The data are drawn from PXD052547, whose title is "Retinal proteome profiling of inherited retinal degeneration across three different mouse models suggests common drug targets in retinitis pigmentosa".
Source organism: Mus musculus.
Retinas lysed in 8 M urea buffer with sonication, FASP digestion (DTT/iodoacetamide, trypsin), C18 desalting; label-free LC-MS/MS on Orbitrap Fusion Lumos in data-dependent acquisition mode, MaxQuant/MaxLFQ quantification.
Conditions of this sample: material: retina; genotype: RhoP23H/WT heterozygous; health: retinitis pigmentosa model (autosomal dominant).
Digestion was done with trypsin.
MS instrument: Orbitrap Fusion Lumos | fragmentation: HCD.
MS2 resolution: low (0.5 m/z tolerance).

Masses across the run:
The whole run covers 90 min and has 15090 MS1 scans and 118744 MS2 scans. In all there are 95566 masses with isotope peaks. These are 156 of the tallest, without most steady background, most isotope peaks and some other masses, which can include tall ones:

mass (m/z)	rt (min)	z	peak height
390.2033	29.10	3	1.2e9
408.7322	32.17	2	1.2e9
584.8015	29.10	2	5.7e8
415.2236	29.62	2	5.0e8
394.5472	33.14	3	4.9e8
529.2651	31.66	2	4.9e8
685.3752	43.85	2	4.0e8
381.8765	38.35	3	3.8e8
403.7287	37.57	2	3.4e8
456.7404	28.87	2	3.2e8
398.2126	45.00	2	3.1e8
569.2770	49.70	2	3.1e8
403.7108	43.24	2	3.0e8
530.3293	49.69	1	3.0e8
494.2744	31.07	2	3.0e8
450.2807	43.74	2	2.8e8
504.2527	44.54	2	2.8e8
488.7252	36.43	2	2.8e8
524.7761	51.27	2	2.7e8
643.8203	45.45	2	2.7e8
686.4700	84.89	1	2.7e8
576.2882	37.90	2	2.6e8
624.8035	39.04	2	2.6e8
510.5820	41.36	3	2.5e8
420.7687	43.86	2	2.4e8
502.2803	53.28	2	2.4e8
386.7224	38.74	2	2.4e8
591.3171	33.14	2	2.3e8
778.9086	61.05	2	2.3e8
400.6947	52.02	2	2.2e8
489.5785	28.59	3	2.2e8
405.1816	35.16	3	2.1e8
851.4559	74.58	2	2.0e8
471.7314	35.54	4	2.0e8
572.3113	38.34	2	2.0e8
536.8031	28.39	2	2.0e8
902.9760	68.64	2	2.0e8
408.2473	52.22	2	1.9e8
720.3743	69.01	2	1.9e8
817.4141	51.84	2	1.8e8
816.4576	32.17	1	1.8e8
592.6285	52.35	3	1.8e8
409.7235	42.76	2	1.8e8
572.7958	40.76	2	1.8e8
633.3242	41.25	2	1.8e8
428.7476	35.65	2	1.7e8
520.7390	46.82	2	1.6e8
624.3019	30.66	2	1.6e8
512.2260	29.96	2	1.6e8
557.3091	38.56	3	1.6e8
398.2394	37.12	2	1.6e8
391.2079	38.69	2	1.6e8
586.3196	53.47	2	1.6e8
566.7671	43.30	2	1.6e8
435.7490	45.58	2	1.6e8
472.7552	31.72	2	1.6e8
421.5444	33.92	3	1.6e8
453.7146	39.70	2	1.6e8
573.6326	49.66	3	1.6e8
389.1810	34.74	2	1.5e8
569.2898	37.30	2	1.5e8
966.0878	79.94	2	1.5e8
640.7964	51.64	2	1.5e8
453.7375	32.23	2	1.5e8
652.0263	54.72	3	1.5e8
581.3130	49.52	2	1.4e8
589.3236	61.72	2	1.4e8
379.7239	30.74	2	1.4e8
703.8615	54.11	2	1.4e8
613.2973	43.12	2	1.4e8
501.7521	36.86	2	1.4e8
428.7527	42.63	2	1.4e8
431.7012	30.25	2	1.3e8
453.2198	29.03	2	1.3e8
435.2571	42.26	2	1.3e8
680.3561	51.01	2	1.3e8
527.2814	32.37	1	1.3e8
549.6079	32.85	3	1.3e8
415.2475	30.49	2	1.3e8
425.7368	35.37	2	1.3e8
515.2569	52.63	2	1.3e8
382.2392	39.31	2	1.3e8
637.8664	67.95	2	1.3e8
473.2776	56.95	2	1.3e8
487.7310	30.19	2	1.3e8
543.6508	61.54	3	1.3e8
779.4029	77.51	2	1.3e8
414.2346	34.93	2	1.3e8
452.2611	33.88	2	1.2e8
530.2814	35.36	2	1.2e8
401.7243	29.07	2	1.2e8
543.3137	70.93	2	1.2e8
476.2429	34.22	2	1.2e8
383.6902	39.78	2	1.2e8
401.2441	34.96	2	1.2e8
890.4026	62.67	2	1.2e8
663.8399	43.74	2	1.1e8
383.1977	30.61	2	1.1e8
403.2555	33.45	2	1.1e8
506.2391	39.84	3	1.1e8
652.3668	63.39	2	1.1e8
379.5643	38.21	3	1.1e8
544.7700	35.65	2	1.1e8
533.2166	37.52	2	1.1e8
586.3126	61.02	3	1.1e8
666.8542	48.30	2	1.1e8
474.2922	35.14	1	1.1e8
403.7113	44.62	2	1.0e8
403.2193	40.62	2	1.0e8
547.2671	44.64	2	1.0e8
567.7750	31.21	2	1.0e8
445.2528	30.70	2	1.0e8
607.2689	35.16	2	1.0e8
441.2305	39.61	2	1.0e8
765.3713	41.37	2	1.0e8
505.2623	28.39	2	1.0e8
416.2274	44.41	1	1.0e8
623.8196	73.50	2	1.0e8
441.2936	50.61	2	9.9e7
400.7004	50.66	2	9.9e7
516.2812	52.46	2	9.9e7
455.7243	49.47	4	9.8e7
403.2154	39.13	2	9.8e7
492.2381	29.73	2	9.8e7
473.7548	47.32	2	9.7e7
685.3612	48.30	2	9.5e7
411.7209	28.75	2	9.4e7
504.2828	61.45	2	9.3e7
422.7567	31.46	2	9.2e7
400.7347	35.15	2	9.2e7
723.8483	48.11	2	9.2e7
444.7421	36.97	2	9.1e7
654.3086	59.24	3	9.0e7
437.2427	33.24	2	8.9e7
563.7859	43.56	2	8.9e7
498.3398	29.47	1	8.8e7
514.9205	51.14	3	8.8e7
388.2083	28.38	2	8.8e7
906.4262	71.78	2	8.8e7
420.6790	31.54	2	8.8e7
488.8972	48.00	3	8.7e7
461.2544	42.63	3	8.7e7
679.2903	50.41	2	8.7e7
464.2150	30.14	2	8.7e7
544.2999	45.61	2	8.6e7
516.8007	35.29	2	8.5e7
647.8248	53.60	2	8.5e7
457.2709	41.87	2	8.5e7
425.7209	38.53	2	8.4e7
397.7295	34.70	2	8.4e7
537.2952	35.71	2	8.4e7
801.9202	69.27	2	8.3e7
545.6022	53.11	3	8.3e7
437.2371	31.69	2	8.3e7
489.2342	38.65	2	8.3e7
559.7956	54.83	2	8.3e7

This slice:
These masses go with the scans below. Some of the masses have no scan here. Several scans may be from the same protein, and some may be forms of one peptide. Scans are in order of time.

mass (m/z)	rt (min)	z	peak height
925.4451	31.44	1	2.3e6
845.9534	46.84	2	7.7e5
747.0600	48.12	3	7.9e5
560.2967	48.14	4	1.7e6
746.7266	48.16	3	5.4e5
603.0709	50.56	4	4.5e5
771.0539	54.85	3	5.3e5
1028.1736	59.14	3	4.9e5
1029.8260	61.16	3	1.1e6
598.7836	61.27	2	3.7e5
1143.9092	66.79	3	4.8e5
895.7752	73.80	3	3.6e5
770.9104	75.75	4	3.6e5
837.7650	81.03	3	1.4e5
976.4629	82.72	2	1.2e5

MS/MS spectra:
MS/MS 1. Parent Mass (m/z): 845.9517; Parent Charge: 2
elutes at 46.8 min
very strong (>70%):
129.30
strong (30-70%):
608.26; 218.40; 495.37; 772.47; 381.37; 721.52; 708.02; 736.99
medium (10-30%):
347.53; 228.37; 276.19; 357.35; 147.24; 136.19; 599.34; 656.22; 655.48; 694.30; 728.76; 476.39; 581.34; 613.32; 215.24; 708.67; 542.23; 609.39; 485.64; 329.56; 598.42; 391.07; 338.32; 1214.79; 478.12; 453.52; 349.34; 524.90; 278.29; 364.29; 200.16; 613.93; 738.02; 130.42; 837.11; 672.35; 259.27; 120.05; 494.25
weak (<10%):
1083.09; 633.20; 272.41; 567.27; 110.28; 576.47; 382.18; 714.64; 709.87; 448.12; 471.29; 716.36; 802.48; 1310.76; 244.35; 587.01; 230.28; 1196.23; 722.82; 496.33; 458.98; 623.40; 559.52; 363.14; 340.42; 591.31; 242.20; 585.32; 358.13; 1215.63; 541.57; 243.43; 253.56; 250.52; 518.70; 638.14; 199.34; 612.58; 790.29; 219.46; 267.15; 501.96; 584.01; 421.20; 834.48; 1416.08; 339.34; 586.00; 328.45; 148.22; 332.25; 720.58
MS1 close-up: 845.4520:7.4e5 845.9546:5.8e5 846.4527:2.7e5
Best hit: FKAEHDQLLLNYAK picked at isotope +1 90%
Source protein: Lamin-B1 (Lmnb1, P14733)
Peak assignments:
110.28  imm(H)
129.30  y1-H2O
136.19  imm(Y)
147.24  y1
200.16  y2-H2O
218.40  y2
259.27  b2-NH3
276.19  b2
347.53  b3
364.29  y3-NH3
381.37  y3
382.18  y3 13C
476.39  b4
495.37  y4
496.33  y4 13C
585.32  a5
591.31  y5-NH3
608.26  y5 or y10²⁺
613.32  b5
655.48  b11²⁺
708.02  y12²⁺
721.52  y6
736.99  b12²⁺
834.48  y7
1214.79  y10
1215.63  y10 13C

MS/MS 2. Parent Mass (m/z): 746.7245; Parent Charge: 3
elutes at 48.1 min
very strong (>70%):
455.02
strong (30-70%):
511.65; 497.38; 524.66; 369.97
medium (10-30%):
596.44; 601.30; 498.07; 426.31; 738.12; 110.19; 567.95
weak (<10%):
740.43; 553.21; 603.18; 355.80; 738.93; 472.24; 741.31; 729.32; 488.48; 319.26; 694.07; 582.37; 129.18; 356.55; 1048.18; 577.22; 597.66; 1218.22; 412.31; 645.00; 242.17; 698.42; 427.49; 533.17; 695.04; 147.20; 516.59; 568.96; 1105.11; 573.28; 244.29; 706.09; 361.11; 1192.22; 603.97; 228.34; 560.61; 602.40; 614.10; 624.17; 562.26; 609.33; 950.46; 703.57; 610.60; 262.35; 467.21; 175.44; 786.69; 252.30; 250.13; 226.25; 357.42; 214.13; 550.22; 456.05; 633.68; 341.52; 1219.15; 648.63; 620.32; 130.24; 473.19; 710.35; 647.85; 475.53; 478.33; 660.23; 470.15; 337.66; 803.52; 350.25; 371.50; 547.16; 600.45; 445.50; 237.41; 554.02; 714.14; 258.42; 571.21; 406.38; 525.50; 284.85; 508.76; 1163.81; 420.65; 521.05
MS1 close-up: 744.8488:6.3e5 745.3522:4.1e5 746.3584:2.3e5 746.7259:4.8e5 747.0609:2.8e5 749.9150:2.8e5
Best hit: RAEDEHLGILGPPIHANVGDK 99%
Source protein: Ceruloplasmin (Cp, Q61147)
Peak assignments:
110.19  imm(H)
147.20  y1
319.26  y3
369.97  b6²⁺
426.31  b7²⁺
455.02  b8²⁺
472.24  b4
473.19  b4 13C
511.65  b9²⁺
524.66  y10²⁺
553.21  y11²⁺
567.95  b10²⁺
596.44  b11²⁺
601.30  b5
602.40  b5 13C
603.18  y6
738.12  b6
740.43  y7
950.46  y9

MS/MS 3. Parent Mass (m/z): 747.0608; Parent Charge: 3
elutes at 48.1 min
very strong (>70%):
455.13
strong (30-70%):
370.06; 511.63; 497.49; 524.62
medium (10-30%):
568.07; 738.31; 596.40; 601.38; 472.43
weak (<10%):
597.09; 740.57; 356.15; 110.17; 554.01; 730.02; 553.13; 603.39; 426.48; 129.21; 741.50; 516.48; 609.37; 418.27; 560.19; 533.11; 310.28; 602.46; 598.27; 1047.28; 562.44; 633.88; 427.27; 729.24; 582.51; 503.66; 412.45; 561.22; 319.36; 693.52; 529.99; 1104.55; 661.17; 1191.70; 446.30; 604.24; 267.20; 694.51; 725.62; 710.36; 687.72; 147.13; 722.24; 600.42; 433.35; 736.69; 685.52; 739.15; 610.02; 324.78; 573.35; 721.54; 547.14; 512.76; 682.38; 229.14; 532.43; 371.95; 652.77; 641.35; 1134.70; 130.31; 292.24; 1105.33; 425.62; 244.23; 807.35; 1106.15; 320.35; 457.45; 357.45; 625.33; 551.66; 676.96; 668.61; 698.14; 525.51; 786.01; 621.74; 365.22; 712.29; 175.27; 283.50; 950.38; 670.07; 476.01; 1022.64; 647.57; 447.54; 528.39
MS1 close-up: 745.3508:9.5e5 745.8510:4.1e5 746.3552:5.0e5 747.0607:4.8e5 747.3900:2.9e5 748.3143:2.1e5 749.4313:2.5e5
Best hit: RAEDEHLGILGPPIHANVGDK picked at isotope +1 90%
Source protein: Ceruloplasmin (Cp, Q61147)
Peak assignments:
110.17  imm(H)
147.13  y1
244.23  y2-H2O
319.36  y3
370.06  b6²⁺
418.27  y4
455.13  b8²⁺
472.43  b4
511.63  b9²⁺
524.62  y10²⁺
532.43  y5
568.07  b10²⁺
596.40  b11²⁺
601.38  b5
602.46  b5 13C
603.39  y6
604.24  y6 13C
738.31  b6
739.15  b6 13C
740.57  y7
741.50  y7 13C
1104.55  y11
1134.70  b10
1191.70  b11

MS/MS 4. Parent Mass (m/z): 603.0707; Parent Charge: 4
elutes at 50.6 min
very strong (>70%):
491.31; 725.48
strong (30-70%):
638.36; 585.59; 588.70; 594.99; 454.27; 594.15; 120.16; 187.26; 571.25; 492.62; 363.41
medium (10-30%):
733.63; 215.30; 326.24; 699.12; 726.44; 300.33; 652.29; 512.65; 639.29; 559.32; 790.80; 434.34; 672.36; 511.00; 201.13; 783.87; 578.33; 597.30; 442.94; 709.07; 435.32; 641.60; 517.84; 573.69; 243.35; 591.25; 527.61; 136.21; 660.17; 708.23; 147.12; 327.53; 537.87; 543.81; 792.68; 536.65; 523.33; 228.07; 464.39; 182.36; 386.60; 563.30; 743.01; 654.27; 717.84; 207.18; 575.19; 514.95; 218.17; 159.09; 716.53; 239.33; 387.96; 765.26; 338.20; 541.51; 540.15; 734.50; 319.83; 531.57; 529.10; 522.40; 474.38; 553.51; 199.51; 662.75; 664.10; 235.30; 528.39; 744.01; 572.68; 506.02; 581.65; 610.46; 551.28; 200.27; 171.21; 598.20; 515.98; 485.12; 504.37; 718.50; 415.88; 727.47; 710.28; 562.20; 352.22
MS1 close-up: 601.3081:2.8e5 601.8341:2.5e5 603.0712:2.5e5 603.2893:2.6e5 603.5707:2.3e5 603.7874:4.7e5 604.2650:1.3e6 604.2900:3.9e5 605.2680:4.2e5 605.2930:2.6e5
Best hit: LEPHKPQQIPIDSTVSFGASTR picked at isotope +1 85% or something unlisted 15%
Source protein: Nuclear inhibitor of protein phosphatase 1 (Ppp1r8, Q8R3G1)
Peak assignments:
120.16  imm(F)
363.41  y3 or y7²⁺
434.34  y4
491.31  y5
638.36  y6
639.29  y6 13C
641.60  b11²⁺
699.12  b12²⁺
725.48  y7
726.44  y7 13C

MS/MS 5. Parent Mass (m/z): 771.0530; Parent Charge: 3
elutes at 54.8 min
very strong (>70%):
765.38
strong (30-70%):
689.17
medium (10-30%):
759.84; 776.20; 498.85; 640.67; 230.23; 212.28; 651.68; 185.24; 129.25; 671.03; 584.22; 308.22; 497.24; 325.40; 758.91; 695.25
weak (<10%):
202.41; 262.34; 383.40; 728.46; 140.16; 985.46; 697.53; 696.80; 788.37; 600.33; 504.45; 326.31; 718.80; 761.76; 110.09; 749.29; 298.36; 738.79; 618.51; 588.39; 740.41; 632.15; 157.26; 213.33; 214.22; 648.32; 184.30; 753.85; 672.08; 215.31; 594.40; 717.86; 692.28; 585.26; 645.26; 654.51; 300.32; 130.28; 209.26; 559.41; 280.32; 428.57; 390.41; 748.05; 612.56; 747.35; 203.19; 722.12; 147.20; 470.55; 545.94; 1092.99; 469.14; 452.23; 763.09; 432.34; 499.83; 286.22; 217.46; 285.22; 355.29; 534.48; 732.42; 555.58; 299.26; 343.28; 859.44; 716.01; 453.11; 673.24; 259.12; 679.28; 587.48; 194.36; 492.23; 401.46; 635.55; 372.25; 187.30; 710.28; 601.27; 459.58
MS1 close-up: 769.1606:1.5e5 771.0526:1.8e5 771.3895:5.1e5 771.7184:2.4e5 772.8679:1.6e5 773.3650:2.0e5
Best hit: QTIGNSC[Carbamidomethyl]GTIGLIHAVANNQDK 99%
Source protein: Ubiquitin carboxyl-terminal hydrolase isozyme L1 (Uchl1, Q9R0P9)
Peak assignments:
110.09  imm(H)
129.25  y1-H2O
147.20  y1
212.28  b2-H2O
230.23  b2
262.34  y2
325.40  b3-H2O
343.28  b3
383.40  b4-NH3
390.41  y3
497.24  b5-NH3
498.85  y9²⁺ or y14³⁺
504.45  y4
584.22  b6-NH3
600.33  y5-H2O or y17³⁺
618.51  y5
640.67  y12²⁺
689.17  y6
696.80  y13²⁺
765.38  p-H2O³⁺
776.20  y15²⁺
788.37  y7
859.44  y8
985.46  y19²⁺

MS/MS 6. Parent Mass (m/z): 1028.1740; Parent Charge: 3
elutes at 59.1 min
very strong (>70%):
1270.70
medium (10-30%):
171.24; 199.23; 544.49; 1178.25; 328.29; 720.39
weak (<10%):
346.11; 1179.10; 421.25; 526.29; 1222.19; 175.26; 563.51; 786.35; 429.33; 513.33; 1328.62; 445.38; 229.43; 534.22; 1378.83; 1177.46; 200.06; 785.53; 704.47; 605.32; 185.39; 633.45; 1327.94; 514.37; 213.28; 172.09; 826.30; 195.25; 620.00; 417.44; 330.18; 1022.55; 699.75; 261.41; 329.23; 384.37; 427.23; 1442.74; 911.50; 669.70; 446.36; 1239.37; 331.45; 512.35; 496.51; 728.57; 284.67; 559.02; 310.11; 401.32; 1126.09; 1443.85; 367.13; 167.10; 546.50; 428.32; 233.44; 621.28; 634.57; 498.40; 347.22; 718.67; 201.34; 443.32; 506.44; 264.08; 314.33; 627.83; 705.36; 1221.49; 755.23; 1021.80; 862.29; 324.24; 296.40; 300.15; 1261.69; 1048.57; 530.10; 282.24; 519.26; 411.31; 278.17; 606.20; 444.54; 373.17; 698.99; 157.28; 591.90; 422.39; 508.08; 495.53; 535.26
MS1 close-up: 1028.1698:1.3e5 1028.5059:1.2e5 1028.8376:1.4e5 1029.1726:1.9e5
Best hit: no confident match

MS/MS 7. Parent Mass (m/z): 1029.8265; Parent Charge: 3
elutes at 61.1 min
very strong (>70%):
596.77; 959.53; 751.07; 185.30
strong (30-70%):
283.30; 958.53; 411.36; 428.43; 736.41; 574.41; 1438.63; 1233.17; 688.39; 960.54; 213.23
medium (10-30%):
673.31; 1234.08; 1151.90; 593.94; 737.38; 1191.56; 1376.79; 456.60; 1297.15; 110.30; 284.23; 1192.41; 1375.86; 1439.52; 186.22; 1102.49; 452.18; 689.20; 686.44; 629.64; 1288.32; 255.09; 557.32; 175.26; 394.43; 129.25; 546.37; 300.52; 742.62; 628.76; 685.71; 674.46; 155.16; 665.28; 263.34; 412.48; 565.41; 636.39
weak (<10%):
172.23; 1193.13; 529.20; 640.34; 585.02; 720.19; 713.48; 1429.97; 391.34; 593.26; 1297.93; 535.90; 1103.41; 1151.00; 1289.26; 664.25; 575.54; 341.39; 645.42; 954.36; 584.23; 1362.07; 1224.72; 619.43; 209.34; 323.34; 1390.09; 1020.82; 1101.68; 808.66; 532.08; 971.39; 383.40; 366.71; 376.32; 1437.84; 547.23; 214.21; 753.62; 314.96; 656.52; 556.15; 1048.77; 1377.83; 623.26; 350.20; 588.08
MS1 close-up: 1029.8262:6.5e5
Best hit: VLPGQQYVYVLHANEPSPGEGDSN[Deamidated]C[Carbamidomethyl]VTR 55% or VLPGQQYVYVLHAN[Deamidated]EPSPGEGDSNC[Carbamidomethyl]VTR 10% or something unlisted 35%
Source protein: Ceruloplasmin (Cp, Q61147), if the peptide is right
Peak assignments under the best match:
110.30  imm(H)
175.26  y1
185.30  a2
213.23  b2
574.41  b10²⁺
596.77  y11²⁺
623.26  b6
640.34  y12²⁺
753.62  y14²⁺
959.53  y26³⁺
1048.77  b9
1102.49  y20²⁺
1151.90  y21²⁺
1233.17  y22²⁺
1288.32  y23-H2O²⁺
1297.15  y23²⁺
1376.79  y13
1377.83  y13 13C
1438.63  y26²⁺

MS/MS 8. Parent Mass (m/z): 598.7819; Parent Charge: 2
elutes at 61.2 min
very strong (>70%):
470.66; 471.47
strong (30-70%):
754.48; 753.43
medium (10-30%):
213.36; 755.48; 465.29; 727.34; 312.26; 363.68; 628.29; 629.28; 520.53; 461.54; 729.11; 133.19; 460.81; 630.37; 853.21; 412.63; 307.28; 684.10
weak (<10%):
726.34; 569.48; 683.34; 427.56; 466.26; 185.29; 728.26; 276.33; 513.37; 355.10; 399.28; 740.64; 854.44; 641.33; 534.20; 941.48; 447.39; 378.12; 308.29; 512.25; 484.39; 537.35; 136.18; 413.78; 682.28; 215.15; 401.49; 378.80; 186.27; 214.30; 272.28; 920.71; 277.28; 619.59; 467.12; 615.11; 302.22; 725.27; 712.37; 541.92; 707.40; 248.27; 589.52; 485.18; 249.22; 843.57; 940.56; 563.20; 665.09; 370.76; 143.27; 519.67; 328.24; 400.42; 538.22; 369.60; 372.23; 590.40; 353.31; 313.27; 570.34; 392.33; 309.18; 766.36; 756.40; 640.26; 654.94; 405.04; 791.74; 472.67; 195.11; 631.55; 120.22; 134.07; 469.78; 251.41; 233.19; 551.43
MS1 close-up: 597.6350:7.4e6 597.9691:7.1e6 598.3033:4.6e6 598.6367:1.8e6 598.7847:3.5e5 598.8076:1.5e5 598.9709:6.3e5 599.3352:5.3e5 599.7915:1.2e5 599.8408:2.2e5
Best hit: none found

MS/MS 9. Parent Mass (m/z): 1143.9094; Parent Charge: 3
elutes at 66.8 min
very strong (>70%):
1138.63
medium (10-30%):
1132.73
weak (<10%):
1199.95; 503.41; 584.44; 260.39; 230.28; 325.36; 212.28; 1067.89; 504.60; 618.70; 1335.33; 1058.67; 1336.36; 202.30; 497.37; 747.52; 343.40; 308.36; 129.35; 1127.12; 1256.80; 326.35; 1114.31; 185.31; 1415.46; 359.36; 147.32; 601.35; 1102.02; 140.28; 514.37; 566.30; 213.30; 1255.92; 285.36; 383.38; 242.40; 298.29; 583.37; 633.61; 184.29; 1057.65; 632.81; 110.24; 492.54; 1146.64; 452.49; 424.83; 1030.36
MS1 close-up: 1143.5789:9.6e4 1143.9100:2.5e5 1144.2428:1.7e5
Best hit: QTIGNSC[Carbamidomethyl]GTIGLIHAVANNQDKLEFEDGSVLK picked at isotope +1 70% or QTIGNSC[Carbamidomethyl]GTIGLIHAVANN[Deamidated]QDKLEFEDGSVLK 5% or QTIGNSC[Carbamidomethyl]GTIGLIHAVAN[Deamidated]NQDKLEFEDGSVLK 5% or something unlisted 20%
Source protein: Ubiquitin carboxyl-terminal hydrolase isozyme L1 (Uchl1, Q9R0P9)
Peak assignments under the best match:
110.24  imm(H)
129.35  y1-H2O
202.30  a2
212.28  b2-H2O
230.28  b2
260.39  y2
325.36  b3-H2O
343.40  b3
497.37  b5-NH3
503.41  y5
504.60  y5 13C
584.44  b6-NH3
747.52  y7

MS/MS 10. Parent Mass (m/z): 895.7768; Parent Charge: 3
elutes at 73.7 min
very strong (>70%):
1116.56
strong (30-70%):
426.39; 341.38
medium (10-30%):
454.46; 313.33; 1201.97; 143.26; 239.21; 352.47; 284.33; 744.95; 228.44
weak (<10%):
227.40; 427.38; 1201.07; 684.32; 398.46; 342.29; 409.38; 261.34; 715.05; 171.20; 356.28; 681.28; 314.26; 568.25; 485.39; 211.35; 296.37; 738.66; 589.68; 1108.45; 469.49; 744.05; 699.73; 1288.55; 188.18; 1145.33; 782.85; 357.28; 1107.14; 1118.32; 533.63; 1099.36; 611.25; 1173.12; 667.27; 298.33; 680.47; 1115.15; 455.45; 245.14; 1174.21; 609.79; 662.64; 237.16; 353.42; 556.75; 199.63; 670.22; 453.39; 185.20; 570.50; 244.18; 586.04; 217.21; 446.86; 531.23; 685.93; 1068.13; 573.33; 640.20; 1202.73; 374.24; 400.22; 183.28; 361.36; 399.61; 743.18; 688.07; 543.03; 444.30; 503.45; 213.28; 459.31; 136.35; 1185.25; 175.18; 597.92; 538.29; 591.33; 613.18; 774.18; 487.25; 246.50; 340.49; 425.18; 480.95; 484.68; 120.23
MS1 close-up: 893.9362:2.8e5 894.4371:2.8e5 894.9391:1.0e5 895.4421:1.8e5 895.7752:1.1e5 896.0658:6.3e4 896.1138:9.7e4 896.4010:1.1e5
Best hit: GLLGLPEEETELDNLTEFNTAHNK picked at isotope +1 45% or GLLGLPEEETELDN[Deamidated]LTEFNTAHNK 25% or something unlisted 30%
Source protein: Nuclear inhibitor of protein phosphatase 1 (Ppp1r8, Q8R3G1), if the peptide is right
Peak assignments under the best match:
120.23  imm(F)
143.26  a2
171.20  b2
261.34  y2
284.33  b3
313.33  a4
341.38  b4
398.46  y3
399.61  y3 13C
426.39  a5
454.46  b5
455.45  b5 13C
570.50  y5
680.47  b7
684.32  y6
1201.07  y21²⁺

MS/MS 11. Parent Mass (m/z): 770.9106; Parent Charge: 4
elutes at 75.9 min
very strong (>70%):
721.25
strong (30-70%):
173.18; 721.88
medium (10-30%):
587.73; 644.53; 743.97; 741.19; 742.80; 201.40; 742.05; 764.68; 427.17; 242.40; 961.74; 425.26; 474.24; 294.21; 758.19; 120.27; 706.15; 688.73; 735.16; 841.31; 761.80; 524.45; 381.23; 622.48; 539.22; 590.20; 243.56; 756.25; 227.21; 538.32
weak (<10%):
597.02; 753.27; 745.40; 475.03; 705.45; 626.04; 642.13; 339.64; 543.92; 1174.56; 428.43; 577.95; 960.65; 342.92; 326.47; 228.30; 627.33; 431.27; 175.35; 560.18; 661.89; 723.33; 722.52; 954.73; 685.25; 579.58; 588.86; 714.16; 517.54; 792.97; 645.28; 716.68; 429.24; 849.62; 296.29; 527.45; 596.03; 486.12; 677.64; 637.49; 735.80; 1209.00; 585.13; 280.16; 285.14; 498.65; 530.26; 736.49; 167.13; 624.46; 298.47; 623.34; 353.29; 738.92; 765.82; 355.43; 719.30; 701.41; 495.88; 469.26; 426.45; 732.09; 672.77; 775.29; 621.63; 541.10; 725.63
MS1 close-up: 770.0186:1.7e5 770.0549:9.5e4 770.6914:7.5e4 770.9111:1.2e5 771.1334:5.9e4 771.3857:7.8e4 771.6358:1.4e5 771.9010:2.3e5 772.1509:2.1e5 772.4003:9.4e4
Best hit: none found

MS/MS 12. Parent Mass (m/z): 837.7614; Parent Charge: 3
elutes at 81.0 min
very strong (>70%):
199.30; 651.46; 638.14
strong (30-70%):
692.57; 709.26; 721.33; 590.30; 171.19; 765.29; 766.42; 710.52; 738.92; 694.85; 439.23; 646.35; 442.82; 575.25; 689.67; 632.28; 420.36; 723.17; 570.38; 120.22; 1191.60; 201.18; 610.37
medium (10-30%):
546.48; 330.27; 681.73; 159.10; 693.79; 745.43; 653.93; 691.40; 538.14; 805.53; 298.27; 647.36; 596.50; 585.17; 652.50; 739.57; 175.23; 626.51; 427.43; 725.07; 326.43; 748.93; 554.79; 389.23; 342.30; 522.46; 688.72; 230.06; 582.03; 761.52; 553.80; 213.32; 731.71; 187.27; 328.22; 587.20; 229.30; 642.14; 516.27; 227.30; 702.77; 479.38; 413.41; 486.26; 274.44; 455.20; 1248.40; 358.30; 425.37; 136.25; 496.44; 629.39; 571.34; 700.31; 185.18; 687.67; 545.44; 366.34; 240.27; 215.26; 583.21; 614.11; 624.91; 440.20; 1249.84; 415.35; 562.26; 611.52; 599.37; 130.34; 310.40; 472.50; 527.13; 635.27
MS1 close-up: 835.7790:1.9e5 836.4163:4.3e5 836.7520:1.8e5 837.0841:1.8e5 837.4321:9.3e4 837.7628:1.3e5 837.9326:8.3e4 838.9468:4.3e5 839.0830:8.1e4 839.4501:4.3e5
Best hit: HDLLTEPDLGVTIDLINPDTYR picked at isotope +1 45% or HDLLTEPDLGVTIDLIN[Deamidated]PDTYR 30% or something unlisted 25%
Source protein: RNA polymerase II-associated factor 1 homolog (Paf1, Q8K2T8), if the peptide is right
Peak assignments under the best match:
175.23  y1
240.27  b4²⁺
366.34  b3
439.23  y3
479.38  b4
496.44  y8²⁺
546.48  b10²⁺
562.26  b5-H2O
610.37  y10²⁺
646.35  b12²⁺
651.46  y5
652.50  y5 13C
691.40  b6-H2O
702.77  b13²⁺
709.26  b6
710.52  y12²⁺
738.92  y13²⁺
765.29  y6

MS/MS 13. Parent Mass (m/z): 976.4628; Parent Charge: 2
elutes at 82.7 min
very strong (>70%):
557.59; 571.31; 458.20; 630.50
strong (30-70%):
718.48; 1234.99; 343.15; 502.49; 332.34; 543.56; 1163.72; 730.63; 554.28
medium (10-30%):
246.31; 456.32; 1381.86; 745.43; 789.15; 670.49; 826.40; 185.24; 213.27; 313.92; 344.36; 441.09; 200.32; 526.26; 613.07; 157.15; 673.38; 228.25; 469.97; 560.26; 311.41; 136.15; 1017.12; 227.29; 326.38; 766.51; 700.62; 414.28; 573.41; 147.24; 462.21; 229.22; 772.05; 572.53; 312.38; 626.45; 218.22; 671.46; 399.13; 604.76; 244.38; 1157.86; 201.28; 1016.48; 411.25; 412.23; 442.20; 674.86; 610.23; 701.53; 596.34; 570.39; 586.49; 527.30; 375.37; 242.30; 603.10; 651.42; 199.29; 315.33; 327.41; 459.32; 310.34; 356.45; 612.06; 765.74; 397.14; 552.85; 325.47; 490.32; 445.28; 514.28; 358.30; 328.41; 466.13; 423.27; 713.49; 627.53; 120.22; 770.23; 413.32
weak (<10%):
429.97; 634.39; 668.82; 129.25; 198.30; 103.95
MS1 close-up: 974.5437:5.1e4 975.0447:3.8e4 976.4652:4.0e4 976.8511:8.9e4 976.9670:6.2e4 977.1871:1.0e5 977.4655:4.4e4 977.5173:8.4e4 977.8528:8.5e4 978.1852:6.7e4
Best hit: DPMNLFAFGDVDGAGINAK 99%
Source protein: NHL repeat-containing protein 2 (Nhlrc2, Q8BZW8)
Peak assignments:
120.22  imm(F)
129.25  y1-H2O
147.24  y1
185.24  a2
200.32  y2-H2O
213.27  b2
218.22  y2
315.33  y3-NH3
326.38  b3-H2O
332.34  y3
445.28  y4
458.20  b4
459.32  b4 13C
502.49  y5
554.28  b5-NH3
571.31  b5
573.41  y6
630.50  y7
718.48  b6
745.43  y8
1016.48  y11
1163.72  y12
1234.99  y13
1381.86  y14

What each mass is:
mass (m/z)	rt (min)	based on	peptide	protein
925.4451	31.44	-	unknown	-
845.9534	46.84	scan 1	FKAEHDQLLLNYAK picked at isotope +1	Lmnb1
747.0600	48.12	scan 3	RAEDEHLGILGPPIHANVGDK picked at isotope +1	Cp
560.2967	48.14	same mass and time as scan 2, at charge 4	RAEDEHLGILGPPIHANVGDK	Cp
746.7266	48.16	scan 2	RAEDEHLGILGPPIHANVGDK	Cp
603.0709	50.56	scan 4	LEPHKPQQIPIDSTVSFGASTR picked at isotope +1	Ppp1r8
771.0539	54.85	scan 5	QTIGNSC[Carbamidomethyl]GTIGLIHAVANNQDK	Uchl1
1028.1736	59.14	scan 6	unknown	-
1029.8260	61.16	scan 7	VLPGQQYVYVLHANEPSPGEGDSN[Deamidated]C[Carbamidomethyl]VTR (uncertain)	Cp, if the peptide is right
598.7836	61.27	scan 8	unknown	-
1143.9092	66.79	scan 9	QTIGNSC[Carbamidomethyl]GTIGLIHAVANNQDKLEFEDGSVLK picked at isotope +1 (modification uncertain)	Uchl1
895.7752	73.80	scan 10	GLLGLPEEETELDNLTEFNTAHNK picked at isotope +1 (only a guess)	Ppp1r8, if the peptide is right
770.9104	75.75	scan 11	unknown	-
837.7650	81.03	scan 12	HDLLTEPDLGVTIDLINPDTYR picked at isotope +1 (only a guess)	Paf1, if the peptide is right
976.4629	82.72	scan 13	DPMNLFAFGDVDGAGINAK	Nhlrc2

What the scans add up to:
- Scans 5 and 9: 2 peptides of Ubiquitin carboxyl-terminal hydrolase isozyme L1 (Uchl1, Q9R0P9). These scans cover residues 84-115 of its 223 residues.